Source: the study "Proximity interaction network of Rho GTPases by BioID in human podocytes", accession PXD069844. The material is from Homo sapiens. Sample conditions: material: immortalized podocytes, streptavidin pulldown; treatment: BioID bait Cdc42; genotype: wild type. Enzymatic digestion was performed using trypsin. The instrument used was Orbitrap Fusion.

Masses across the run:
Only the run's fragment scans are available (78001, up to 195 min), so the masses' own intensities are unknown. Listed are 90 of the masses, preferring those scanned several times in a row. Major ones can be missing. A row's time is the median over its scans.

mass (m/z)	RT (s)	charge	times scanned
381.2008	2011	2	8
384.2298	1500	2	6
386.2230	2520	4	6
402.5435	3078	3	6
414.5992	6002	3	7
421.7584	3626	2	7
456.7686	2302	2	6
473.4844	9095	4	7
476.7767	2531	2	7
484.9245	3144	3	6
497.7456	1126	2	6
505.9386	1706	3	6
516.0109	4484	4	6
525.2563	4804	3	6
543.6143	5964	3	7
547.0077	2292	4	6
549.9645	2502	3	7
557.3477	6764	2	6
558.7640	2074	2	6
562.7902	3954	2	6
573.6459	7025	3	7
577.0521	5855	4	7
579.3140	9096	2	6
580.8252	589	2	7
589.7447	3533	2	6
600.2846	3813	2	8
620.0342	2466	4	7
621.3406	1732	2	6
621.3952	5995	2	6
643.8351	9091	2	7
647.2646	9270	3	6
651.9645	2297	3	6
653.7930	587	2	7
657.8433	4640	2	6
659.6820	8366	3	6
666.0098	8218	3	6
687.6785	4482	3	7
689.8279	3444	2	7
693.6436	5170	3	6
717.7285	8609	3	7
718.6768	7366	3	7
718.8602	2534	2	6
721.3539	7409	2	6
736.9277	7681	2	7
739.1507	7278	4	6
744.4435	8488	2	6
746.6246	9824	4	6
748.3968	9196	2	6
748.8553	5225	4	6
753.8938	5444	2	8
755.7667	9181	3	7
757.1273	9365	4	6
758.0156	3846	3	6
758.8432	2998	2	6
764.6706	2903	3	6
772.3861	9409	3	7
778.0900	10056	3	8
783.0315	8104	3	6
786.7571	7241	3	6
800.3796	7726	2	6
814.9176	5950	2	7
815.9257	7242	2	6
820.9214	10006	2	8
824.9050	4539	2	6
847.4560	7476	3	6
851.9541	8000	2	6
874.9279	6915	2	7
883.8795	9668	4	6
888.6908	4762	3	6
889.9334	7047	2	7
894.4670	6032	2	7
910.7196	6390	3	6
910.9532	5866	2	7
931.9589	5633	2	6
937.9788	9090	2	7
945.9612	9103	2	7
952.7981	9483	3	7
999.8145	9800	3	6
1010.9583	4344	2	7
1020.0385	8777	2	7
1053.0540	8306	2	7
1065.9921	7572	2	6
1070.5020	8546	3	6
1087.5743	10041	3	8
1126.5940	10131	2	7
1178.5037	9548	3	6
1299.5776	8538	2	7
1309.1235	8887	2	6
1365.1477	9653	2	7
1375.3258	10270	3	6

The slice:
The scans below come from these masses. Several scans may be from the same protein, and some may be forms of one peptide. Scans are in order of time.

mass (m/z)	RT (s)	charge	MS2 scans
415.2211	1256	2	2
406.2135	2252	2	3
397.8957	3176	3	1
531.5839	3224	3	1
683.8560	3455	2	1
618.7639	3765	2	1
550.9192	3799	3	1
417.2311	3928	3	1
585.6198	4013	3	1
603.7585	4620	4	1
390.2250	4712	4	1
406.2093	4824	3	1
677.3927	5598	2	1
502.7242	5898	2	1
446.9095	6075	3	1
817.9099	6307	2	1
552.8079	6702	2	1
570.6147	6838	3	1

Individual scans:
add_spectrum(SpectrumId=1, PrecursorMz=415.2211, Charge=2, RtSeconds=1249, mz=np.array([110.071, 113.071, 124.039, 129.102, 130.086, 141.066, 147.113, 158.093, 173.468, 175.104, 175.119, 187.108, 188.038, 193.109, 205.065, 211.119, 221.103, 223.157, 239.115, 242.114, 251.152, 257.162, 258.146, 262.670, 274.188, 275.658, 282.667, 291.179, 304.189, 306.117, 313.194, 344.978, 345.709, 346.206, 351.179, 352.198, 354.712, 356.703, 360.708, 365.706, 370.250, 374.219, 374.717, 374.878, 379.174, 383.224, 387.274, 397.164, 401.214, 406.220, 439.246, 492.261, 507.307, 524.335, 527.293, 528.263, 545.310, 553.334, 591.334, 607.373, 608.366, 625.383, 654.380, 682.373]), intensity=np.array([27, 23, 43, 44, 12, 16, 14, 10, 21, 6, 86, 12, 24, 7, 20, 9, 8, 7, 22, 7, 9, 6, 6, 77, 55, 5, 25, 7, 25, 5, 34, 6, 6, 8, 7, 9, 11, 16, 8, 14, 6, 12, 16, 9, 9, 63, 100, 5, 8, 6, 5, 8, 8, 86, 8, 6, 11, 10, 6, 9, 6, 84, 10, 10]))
Sequence: GM[Oxidation]THIVR, very high
Explained peaks:
* 175.119 = y_1
* 274.188 = y_2
* 387.274 = y_3
* 524.335 = y_4
* 262.670 = y_4++
* 625.383 = y_5
* 313.194 = y_5++
* 205.065 = b_2
* 306.117 = b_3
* 158.093 = y_1-NH3
* 257.162 = y_2-NH3
* 370.250 = y_3-NH3
* 507.307 = y_4-NH3
* 607.373 = y_5-H2O
* 608.366 = y_5-NH3
* 304.189 = y_5-H2O++
* 141.066 = b_2-CH4SO
* 242.114 = b_3-CH4SO
* 379.174 = b_4-CH4SO
* 492.261 = b_5-CH4SO
* 383.224 = precursor-CH4SO++
* 406.220 = precursor-H2O++
* 211.119 = internal TH-CO
* 221.103 = internal TH-H2O
* 223.157 = internal HI-CO
* 239.115 = internal TH
* 251.152 = internal HI
* 352.198 = internal THI
* 110.071 = immonium H

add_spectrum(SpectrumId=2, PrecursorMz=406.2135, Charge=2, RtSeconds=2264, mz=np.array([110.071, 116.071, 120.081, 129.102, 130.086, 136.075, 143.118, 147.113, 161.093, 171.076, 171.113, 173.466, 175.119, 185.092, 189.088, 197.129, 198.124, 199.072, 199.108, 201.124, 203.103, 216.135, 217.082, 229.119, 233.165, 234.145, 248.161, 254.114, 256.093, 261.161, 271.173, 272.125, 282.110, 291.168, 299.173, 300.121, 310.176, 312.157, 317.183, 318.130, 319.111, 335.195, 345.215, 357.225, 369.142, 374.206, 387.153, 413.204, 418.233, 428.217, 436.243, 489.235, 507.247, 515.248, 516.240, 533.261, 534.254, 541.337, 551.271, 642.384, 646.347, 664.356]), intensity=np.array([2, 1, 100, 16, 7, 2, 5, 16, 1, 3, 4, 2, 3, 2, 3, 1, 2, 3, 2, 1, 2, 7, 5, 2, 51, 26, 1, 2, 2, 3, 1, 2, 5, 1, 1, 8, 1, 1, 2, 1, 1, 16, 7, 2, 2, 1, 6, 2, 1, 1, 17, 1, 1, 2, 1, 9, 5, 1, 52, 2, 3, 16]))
Sequence: FIDTTSK, very high
Explained peaks:
* 147.113 = y_1
* 234.145 = y_2
* 335.195 = y_3
* 436.243 = y_4
* 551.271 = y_5
* 664.356 = y_6
* 261.161 = b_2
* 129.102 = y_1-H2O
* 130.086 = y_1-NH3
* 216.135 = y_2-H2O
* 317.183 = y_3-H2O
* 418.233 = y_4-H2O
* 533.261 = y_5-H2O
* 646.347 = y_6-H2O
* 233.165 = a_2
* 161.093 = internal TS-CO
* 171.076 = internal TS-H2O
* 185.092 = internal TT-H2O
* 189.088 = internal TS
* 199.072 = internal DT-H2O
* 201.124 = internal ID-CO
* 203.103 = internal TT
* 217.082 = internal DT
* 229.119 = internal ID
* 300.121 = internal DTT-H2O
* 318.130 = internal DTT
* 120.081 = immonium F

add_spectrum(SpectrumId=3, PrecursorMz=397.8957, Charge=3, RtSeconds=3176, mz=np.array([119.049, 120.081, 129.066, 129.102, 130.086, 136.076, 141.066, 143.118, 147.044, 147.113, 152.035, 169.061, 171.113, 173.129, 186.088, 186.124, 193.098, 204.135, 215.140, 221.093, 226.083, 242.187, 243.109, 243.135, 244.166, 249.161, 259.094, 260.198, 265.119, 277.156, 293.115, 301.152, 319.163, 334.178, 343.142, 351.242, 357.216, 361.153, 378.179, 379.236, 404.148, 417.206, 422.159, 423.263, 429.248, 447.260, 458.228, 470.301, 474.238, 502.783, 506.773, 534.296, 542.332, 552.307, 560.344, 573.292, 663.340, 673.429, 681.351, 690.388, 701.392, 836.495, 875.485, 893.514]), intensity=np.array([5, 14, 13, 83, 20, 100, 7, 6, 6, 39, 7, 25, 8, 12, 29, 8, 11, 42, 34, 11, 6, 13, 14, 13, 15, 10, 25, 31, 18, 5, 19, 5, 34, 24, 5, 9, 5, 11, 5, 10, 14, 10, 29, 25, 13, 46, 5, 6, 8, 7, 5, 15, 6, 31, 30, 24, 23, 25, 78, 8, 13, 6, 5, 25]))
Sequence: IGQGYLIKDGK, very high
Explained peaks:
* 147.113 = y_1
* 204.135 = y_2
* 319.163 = y_3
* 447.260 = y_4
* 560.344 = y_5
* 673.429 = y_6
* 836.495 = y_7
* 893.514 = y_8
* 171.113 = b_2
* 129.102 = y_1-H2O
* 130.086 = y_1-NH3
* 186.124 = y_2-H2O
* 301.152 = y_3-H2O
* 429.248 = y_4-H2O
* 542.332 = y_5-H2O
* 502.783 = y_9-NH3++
* 143.118 = a_2
* 243.109 = internal GQG
* 334.178 = internal GYL
* 357.216 = internal IKD
* 470.301 = internal LIKD
* 136.076 = immonium Y

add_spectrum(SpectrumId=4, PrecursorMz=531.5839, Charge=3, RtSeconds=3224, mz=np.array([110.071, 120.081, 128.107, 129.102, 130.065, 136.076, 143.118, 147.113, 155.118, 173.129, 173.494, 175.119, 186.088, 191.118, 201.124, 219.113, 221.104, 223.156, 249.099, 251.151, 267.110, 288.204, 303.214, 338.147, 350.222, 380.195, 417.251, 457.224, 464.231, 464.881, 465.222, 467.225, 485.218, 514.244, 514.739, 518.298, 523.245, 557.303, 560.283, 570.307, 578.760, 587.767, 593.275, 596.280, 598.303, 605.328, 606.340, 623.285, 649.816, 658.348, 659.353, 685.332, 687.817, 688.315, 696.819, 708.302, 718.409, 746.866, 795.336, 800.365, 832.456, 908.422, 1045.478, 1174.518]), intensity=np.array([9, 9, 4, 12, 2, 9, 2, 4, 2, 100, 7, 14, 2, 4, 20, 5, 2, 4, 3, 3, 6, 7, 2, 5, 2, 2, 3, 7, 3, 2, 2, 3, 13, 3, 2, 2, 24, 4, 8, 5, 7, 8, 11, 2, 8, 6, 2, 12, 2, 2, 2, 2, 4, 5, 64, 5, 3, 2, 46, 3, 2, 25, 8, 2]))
Sequence: TVFAEHISDEC[Carboxymethyl]KR, very high
Explained peaks:
* 175.119 = y_1
* 303.214 = y_2
* 464.231 = y_3
* 593.275 = y_4
* 708.302 = y_5
* 795.336 = y_6
* 908.422 = y_7
* 1045.478 = y_8
* 523.245 = y_8++
* 1174.518 = y_9
* 587.767 = y_9++
* 623.285 = y_10++
* 696.819 = y_11++
* 464.881 = y_11+++
* 201.124 = b_2
* 685.332 = b_6
* 514.244 = y_8-H2O++
* 514.739 = y_8-NH3++
* 578.760 = y_9-H2O++
* 687.817 = y_11-H2O++
* 688.315 = y_11-NH3++
* 173.129 = a_2
* 191.118 = internal FA-CO
* 219.113 = internal FA
* 223.156 = internal HI-CO
* 249.099 = internal EH-H2O
* 251.151 = internal HI
* 267.110 = internal EH
* 338.147 = internal AEH
* 380.195 = internal EHI
* 467.225 = internal EHIS
* 485.218 = internal FAEH
* 110.071 = immonium H
* 120.081 = immonium F

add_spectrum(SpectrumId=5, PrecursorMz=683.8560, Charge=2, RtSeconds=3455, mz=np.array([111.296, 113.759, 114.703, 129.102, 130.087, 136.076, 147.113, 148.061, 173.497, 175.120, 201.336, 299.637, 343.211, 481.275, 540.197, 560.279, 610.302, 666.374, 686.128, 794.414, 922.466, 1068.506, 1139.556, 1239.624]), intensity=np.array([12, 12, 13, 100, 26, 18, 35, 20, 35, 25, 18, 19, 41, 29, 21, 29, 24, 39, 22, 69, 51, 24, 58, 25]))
Sequence: KVAC[Carboxymethyl]IGAWHPAR, high
Explained peaks:
* 175.120 = y_1
* 343.211 = y_3
* 794.414 = y_7
* 1068.506 = y_9
* 1139.556 = y_10

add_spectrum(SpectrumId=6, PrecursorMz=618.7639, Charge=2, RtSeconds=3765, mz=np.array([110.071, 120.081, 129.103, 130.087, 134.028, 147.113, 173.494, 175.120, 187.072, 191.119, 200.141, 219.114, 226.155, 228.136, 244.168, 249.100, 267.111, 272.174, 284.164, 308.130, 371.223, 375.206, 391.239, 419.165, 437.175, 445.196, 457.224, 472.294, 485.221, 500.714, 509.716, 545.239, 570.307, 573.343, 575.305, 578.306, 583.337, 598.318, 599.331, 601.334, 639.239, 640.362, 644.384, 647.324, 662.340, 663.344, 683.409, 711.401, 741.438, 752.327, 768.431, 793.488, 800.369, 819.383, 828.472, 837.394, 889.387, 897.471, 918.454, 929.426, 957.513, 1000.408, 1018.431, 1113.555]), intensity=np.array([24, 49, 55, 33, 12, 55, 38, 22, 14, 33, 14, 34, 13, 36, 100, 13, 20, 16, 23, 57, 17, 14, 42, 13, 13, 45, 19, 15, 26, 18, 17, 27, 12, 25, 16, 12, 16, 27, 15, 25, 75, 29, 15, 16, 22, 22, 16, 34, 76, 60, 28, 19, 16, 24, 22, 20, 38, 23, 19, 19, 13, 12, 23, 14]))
Sequence: FAEHISDEC[Carboxymethyl]K, very high
Explained peaks:
* 147.113 = y_1
* 308.130 = y_2
* 437.175 = y_3
* 639.239 = y_5
* 752.327 = y_6
* 889.387 = y_7
* 445.196 = y_7++
* 1018.431 = y_8
* 509.716 = y_8++
* 545.239 = y_9++
* 219.114 = b_2
* 485.221 = b_4
* 598.318 = b_5
* 800.369 = b_7
* 929.426 = b_8
* 129.103 = y_1-H2O
* 130.087 = y_1-NH3
* 419.165 = y_3-H2O
* 1000.408 = y_8-H2O
* 500.714 = y_8-H2O++
* 191.119 = a_2
* 457.224 = a_4
* 570.307 = a_5
* 110.071 = immonium H
* 120.081 = immonium F

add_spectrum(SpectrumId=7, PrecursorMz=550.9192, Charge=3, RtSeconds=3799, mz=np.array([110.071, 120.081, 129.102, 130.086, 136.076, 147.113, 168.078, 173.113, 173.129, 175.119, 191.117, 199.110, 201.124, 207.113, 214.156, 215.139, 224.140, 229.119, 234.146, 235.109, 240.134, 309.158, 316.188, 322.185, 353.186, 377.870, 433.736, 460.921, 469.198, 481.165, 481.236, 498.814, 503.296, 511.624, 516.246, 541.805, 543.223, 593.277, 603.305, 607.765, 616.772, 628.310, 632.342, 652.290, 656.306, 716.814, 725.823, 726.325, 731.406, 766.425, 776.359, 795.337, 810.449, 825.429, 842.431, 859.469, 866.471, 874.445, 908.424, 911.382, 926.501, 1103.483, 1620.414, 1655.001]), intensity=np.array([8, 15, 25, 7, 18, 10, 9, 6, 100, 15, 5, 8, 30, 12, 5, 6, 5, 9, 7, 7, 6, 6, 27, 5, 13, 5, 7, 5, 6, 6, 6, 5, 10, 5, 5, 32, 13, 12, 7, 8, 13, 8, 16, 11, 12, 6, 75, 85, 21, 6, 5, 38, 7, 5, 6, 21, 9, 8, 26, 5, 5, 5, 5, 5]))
Sequence: unassigned

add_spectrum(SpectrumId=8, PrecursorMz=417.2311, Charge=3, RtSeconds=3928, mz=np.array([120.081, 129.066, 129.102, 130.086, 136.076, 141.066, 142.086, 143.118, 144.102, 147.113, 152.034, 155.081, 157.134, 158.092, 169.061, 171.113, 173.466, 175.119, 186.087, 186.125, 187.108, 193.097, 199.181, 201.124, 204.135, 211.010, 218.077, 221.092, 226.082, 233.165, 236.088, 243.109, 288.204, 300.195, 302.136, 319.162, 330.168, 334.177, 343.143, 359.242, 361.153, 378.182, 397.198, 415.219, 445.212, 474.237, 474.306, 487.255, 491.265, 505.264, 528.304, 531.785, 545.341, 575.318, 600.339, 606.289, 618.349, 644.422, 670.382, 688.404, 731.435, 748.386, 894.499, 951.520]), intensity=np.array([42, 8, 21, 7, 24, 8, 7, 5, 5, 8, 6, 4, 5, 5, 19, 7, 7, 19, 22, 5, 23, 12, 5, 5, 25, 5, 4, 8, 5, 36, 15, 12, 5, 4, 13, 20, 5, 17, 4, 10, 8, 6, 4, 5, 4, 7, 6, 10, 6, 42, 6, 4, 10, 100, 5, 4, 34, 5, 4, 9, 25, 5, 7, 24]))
Against scan 3, the neutral mass is about 58.01 Da heavier. Shared peaks include that scan's b_2, y_1, y_2 and y_3. Moved by the same mass: that scan's y_4 to 505.264, y_5 to 618.349, y_6 to 731.435, y_7 to 894.499, y_8 to 951.520.
Sequence: IGQGYLIK[Carboxymethyl]DGK, moderate
Explained peaks:
* 147.113 = y_1
* 204.135 = y_2
* 319.162 = y_3
* 505.264 = y_4
* 618.349 = y_5
* 731.435 = y_6
* 894.499 = y_7
* 951.520 = y_8
* 171.113 = b_2
* 129.102 = y_1-H2O
* 130.086 = y_1-NH3
* 186.125 = y_2-H2O
* 187.108 = y_2-NH3
* 302.136 = y_3-NH3
* 487.255 = y_4-H2O
* 600.339 = y_5-H2O
* 531.785 = y_9-NH3++
* 143.118 = a_2
* 243.109 = internal GQG
* 334.177 = internal GYL
* 415.219 = internal IK[Carboxymethyl]D
* 528.304 = internal LIK[Carboxymethyl]D
* 136.076 = immonium Y

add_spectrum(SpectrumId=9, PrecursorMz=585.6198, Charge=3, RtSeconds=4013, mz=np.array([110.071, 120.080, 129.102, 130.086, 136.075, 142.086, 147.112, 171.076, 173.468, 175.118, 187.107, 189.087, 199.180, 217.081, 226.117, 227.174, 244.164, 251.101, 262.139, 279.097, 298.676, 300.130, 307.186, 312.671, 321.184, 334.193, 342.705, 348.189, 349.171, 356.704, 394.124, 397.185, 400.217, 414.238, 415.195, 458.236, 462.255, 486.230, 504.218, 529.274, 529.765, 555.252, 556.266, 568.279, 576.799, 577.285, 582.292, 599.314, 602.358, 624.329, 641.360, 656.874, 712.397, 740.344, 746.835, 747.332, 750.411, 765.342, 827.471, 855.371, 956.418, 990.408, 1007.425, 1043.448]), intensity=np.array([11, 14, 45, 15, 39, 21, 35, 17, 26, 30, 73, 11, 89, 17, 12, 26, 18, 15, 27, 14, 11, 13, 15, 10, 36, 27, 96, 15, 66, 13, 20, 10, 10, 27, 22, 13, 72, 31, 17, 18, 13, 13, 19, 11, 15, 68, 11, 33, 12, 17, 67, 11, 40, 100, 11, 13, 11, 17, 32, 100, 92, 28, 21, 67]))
Sequence: LIK[Carboxymethyl]NNASTDYDLSDK, moderate
Explained peaks:
* 147.112 = y_1
* 262.139 = y_2
* 349.171 = y_3
* 462.255 = y_4
* 577.285 = y_5
* 740.344 = y_6
* 855.371 = y_7
* 956.418 = y_8
* 1043.448 = y_9
* 227.174 = b_2
* 641.360 = b_5
* 321.184 = b_5++
* 712.397 = b_6
* 356.704 = b_6++
* 400.217 = b_7++
* 129.102 = y_1-H2O
* 130.086 = y_1-NH3
* 624.329 = b_5-NH3
* 312.671 = b_5-NH3++
* 348.189 = b_6-NH3++
* 199.180 = a_2
* 171.076 = internal ST-H2O
* 189.087 = internal ST
* 217.081 = internal TD
* 251.101 = internal DY-CO
* 279.097 = internal DY
* 300.130 = internal NNA
* 394.124 = internal DYD
* 415.195 = internal K[Carboxymethyl]NN
* 486.230 = internal K[Carboxymethyl]NNA
* 136.075 = immonium Y

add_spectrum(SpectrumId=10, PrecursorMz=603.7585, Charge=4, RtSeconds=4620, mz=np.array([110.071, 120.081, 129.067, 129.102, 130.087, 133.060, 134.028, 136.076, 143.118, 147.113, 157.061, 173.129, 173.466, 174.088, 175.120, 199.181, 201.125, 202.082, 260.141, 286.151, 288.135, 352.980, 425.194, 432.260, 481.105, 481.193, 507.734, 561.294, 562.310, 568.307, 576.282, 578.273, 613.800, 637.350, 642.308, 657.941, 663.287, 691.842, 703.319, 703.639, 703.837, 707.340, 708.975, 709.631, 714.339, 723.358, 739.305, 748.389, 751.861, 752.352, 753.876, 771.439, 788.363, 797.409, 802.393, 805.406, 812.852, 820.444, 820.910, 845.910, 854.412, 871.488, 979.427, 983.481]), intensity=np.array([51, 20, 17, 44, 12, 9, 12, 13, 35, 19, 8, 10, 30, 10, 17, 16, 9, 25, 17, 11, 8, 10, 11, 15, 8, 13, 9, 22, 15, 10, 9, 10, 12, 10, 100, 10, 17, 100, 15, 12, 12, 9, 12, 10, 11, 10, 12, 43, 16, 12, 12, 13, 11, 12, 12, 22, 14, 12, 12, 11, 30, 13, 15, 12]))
Sequence: TWHPEHFVC[Carboxymethyl]THC[Carboxymethyl]QEEIGSR, high
Explained peaks:
* 175.120 = y_1
* 432.260 = y_4
* 561.294 = y_5
* 979.427 = y_8
* 739.305 = y_12++
* 812.852 = y_13++
* 663.287 = y_16+++
* 708.975 = y_17+++
* 288.135 = b_2
* 425.194 = b_3
* 788.363 = b_6
* 260.141 = a_2
* 110.071 = immonium H
* 120.081 = immonium F

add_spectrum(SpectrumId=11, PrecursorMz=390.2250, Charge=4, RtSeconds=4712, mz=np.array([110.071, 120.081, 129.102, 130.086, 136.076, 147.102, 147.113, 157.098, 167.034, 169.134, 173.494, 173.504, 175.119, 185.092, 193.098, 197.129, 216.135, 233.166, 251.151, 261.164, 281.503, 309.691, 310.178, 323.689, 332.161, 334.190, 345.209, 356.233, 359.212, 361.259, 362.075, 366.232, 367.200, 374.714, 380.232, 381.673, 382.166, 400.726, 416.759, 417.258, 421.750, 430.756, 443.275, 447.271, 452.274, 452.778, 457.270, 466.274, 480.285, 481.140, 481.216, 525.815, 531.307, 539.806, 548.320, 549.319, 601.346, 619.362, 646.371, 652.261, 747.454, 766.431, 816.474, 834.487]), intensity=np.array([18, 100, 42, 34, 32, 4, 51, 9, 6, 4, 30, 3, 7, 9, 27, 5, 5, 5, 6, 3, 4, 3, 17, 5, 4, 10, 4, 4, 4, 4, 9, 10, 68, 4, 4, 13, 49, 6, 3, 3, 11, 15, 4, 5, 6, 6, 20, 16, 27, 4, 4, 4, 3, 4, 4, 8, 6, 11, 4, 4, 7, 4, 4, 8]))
Sequence: PSKPVHLTAFLGYK, very high
Explained peaks:
* 147.113 = y_1
* 310.178 = y_2
* 367.200 = y_3
* 480.285 = y_4
* 185.092 = b_2
* 157.098 = b_3++
* 646.371 = b_6
* 323.689 = b_6++
* 380.232 = b_7++
* 430.756 = b_8++
* 466.274 = b_9++
* 539.806 = b_10++
* 129.102 = y_1-H2O
* 130.086 = y_1-NH3
* 421.750 = b_8-H2O++
* 457.270 = b_9-H2O++
* 169.134 = internal PV-CO
* 197.129 = internal PV
* 216.135 = internal SK
* 251.151 = internal HL
* 334.190 = internal PVH
* 447.271 = internal PVHL
* 548.320 = internal PVHLT
* 619.362 = internal PVHLTA
* 110.071 = immonium H
* 120.081 = immonium F
* 136.076 = immonium Y

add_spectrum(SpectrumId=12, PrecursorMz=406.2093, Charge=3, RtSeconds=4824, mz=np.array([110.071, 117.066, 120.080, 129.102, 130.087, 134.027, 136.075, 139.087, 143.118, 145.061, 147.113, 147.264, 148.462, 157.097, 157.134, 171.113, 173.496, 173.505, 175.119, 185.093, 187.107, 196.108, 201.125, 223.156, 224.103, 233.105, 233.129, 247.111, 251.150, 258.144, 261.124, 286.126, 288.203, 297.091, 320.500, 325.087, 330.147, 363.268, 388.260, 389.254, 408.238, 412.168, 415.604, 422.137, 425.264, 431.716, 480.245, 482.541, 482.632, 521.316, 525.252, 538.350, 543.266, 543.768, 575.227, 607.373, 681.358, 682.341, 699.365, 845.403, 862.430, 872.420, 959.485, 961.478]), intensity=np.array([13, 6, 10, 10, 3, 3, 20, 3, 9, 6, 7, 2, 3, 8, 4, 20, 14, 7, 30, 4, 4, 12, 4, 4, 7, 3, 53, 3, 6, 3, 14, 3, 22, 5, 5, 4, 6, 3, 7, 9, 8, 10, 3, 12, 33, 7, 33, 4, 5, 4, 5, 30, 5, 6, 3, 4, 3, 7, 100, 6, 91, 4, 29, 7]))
Sequence: IGSPYC[Carboxymethyl]LHLR, very high
Explained peaks:
* 175.119 = y_1
* 288.203 = y_2
* 425.264 = y_3
* 538.350 = y_4
* 699.365 = y_5
* 862.430 = y_6
* 431.716 = y_6++
* 959.485 = y_7
* 480.245 = y_7++
* 320.500 = y_7+++
* 171.113 = b_2
* 258.144 = b_3
* 408.238 = y_3-NH3
* 521.316 = y_4-NH3
* 682.341 = y_5-NH3
* 845.403 = y_6-NH3
* 543.266 = y_9-H2O++
* 143.118 = a_2
* 117.066 = internal GS-CO
* 145.061 = internal GS
* 157.097 = internal SP-CO
* 185.093 = internal SP
* 223.156 = internal LH-CO
* 233.129 = internal PY-CO
* 251.150 = internal LH
* 261.124 = internal PY
* 297.091 = internal YC[Carboxymethyl]-CO
* 325.087 = internal YC[Carboxymethyl]
* 412.168 = internal C[Carboxymethyl]LH
* 422.137 = internal PYC[Carboxymethyl]
* 525.252 = internal C[Carboxymethyl]LHL
* 575.227 = internal YC[Carboxymethyl]LH
* 110.071 = immonium H
* 136.075 = immonium Y
* 543.768 = y_9-H2O++ isotope

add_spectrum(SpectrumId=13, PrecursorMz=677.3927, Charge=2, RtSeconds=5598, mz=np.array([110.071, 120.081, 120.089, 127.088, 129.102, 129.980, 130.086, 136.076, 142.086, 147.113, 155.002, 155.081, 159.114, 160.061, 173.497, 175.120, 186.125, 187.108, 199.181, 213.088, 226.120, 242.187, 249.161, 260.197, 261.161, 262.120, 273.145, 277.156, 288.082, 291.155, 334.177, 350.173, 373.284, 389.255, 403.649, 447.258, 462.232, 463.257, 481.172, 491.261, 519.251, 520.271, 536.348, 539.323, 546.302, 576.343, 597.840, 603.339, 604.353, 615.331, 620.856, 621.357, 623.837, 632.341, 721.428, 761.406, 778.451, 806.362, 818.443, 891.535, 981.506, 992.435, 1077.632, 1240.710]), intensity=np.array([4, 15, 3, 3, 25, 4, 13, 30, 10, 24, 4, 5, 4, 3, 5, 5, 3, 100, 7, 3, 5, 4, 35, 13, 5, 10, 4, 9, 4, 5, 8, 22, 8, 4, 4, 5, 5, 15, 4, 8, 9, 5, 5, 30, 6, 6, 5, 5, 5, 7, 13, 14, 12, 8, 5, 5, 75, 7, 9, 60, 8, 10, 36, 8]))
Sequence: IYK[Carboxymethyl]IGQGYLIK, moderate
Explained peaks:
* 147.113 = y_1
* 260.197 = y_2
* 373.284 = y_3
* 536.348 = y_4
* 721.428 = y_6
* 778.451 = y_7
* 891.535 = y_8
* 1077.632 = y_9
* 539.323 = y_9++
* 1240.710 = y_10
* 620.856 = y_10++
* 277.156 = b_2
* 463.257 = b_3
* 576.343 = b_4
* 818.443 = b_7
* 981.506 = b_8
* 491.261 = b_8++
* 604.353 = b_10++
* 129.102 = y_1-H2O
* 130.086 = y_1-NH3
* 242.187 = y_2-H2O
* 249.161 = a_2
* 334.177 = internal GYL
* 350.173 = internal YK[Carboxymethyl]
* 136.076 = immonium Y
* 621.357 = y_10++ isotope

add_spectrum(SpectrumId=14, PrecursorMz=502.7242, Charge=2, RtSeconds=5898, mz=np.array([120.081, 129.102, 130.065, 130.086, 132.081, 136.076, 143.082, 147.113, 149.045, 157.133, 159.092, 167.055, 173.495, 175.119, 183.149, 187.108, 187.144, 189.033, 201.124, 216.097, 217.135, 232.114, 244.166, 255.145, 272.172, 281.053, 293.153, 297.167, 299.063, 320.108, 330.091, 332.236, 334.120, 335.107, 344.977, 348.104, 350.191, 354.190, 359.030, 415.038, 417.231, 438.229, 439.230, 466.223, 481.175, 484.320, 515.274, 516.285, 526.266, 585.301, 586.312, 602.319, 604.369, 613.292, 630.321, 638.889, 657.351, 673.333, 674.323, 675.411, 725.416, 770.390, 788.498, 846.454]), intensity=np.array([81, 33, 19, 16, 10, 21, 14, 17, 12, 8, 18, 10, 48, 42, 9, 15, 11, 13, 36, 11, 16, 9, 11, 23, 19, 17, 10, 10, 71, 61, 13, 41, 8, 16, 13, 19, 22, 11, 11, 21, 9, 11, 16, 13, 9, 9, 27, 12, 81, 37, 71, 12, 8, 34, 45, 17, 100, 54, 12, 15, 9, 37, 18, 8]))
Sequence: C[Carboxymethyl]WAAGWPR, very high
Explained peaks:
* 175.119 = y_1
* 272.172 = y_2
* 515.274 = y_4
* 586.312 = y_5
* 657.351 = y_6
* 348.104 = b_2
* 255.145 = y_2-NH3
* 330.091 = b_2-H2O
* 320.108 = a_2
* 159.092 = immonium W

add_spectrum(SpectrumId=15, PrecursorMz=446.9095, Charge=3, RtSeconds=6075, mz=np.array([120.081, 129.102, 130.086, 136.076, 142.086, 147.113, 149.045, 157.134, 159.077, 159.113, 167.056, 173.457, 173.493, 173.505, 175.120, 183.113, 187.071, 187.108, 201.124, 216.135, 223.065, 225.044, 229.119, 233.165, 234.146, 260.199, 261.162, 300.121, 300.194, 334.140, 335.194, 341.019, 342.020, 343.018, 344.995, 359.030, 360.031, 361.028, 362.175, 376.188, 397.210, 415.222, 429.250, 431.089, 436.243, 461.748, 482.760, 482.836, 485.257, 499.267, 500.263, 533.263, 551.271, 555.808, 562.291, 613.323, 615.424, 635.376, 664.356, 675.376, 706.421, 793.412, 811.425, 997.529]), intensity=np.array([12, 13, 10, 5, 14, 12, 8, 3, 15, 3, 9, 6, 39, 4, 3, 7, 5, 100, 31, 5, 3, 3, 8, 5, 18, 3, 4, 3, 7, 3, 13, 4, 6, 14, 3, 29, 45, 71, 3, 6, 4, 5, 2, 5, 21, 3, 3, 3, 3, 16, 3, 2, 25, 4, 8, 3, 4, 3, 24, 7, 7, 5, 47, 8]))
Relative to scan 2, this peptide measures about 527.29 Da heavier. Shared peaks include that scan's y_1, y_2, y_3, y_4, y_5 and y_6.
Sequence: IDLK[Carboxymethyl]FIDTTSK, moderate
Explained peaks:
* 147.113 = y_1
* 234.146 = y_2
* 335.194 = y_3
* 436.243 = y_4
* 551.271 = y_5
* 664.356 = y_6
* 811.425 = y_7
* 997.529 = y_8
* 499.267 = y_8++
* 555.808 = y_9++
* 613.323 = y_10++
* 229.119 = b_2
* 675.376 = b_5
* 129.102 = y_1-H2O
* 130.086 = y_1-NH3
* 216.135 = y_2-H2O
* 533.263 = y_5-H2O
* 793.412 = y_7-H2O
* 397.210 = y_7-H2O++
* 201.124 = a_2
* 376.188 = internal FID
* 415.222 = internal DLK[Carboxymethyl]
* 562.291 = internal DLK[Carboxymethyl]F
* 120.081 = immonium F

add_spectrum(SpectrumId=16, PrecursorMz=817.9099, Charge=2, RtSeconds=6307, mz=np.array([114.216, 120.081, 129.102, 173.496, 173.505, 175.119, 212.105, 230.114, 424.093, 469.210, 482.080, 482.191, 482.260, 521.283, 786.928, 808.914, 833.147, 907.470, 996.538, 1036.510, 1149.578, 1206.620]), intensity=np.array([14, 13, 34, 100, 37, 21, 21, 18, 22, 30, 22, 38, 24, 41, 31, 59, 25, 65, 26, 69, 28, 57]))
Sequence: QTQAGLESAIDAFQR, very high
Explained peaks:
* 175.119 = y_1
* 521.283 = y_4
* 907.470 = y_8
* 1036.510 = y_9
* 1149.578 = y_10
* 1206.620 = y_11
* 230.114 = b_2
* 212.105 = b_2-H2O
* 469.210 = b_5-NH3
* 808.914 = precursor-H2O++
* 120.081 = immonium F

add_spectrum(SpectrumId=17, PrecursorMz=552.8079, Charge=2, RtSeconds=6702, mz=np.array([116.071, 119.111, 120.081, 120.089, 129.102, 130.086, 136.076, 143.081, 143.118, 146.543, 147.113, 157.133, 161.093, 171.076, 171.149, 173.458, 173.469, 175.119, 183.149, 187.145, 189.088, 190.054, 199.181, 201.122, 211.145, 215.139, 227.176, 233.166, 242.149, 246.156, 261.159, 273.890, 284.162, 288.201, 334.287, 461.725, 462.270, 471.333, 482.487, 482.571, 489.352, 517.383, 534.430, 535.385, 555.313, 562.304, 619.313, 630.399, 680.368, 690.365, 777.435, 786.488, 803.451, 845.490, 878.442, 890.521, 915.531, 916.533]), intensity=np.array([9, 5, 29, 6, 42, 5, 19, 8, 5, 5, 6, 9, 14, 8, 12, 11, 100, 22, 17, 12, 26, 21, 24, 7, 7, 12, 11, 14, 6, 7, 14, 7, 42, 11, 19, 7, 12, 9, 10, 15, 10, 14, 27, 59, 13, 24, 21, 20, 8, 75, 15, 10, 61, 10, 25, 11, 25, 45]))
Sequence: STLIQC[Carboxymethyl]LIR, very high
Explained peaks:
* 175.119 = y_1
* 288.201 = y_2
* 562.304 = y_4
* 690.365 = y_5
* 803.451 = y_6
* 916.533 = y_7
* 189.088 = b_2
* 171.076 = b_2-H2O
* 284.162 = b_3-H2O
* 161.093 = a_2

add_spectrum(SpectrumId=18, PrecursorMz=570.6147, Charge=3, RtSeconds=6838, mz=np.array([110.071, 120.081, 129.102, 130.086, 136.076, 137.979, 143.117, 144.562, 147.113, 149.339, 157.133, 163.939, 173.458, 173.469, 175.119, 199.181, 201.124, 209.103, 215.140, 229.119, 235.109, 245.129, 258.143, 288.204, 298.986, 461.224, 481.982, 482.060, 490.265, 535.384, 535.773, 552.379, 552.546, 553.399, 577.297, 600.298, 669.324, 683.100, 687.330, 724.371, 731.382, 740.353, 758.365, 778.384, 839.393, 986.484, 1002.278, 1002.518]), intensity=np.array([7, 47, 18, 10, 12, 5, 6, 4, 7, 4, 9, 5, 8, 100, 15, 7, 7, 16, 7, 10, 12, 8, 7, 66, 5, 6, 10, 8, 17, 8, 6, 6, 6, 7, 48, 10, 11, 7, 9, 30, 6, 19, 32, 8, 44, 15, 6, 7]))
Sequence: AHPFFSAIDFSSDIR, very high
Explained peaks:
* 175.119 = y_1
* 288.204 = y_2
* 490.265 = y_4
* 577.297 = y_5
* 724.371 = y_6
* 839.393 = y_7
* 209.103 = b_2
* 600.298 = b_5
* 687.330 = b_6
* 758.365 = b_7
* 986.484 = b_9
* 669.324 = b_6-H2O
* 740.353 = b_7-H2O
* 201.124 = internal ID-CO
* 229.119 = internal ID
* 235.109 = internal FS
* 245.129 = internal PF
* 110.071 = immonium H
* 120.081 = immonium F

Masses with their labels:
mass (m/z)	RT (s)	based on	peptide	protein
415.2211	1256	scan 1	GM[Oxidation]THIVR	RPL3
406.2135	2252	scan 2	FIDTTSK	RPL3 (or a close relative)
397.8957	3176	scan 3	IGQGYLIKDGK	RPL3
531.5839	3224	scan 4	TVFAEHISDEC[Carboxymethyl]KR	RPL3
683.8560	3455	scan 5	KVAC[Carboxymethyl]IGAWHPAR	RPL3 (or a close relative)
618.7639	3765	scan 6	FAEHISDEC[Carboxymethyl]K	RPL3
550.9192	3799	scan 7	not assigned	-
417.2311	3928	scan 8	IGQGYLIK[Carboxymethyl]DGK (uncertain)	RPL3, if the peptide is right
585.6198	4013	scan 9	LIK[Carboxymethyl]NNASTDYDLSDK (uncertain)	RPL3, if the peptide is right
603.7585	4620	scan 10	TWHPEHFVC[Carboxymethyl]THC[Carboxymethyl]QEEIGSR	PXN
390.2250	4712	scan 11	PSKPVHLTAFLGYK	RPL3
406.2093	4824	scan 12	IGSPYC[Carboxymethyl]LHLR	EPB41L5
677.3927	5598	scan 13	IYK[Carboxymethyl]IGQGYLIK (uncertain)	RPL3, if the peptide is right
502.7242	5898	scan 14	C[Carboxymethyl]WAAGWPR	PXN
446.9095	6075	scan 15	IDLK[Carboxymethyl]FIDTTSK (uncertain)	RPL3, if the peptide is right
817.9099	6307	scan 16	QTQAGLESAIDAFQR	RHPN2
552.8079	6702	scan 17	STLIQC[Carboxymethyl]LIR	BMS1
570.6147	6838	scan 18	AHPFFSAIDFSSDIR	LATS2

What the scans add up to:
- Scans 1, 2, 3, 4, 5, 6 and 11: 7 peptides of Large ribosomal subunit protein uL3 (RPL3, P39023). These scans cover residues 37-50, 52-58, 104-116, 250-261, 287-297 and 367-373 of its 403 residues. 2 of the peptides could also come from a close relative. Scans 8, 9, 13 and 15 may belong here too.
- Scans 10 and 14: 2 peptides of Paxillin (PXN, P49023). These scans cover residues 290-297 and 376-394 of its 591 residues.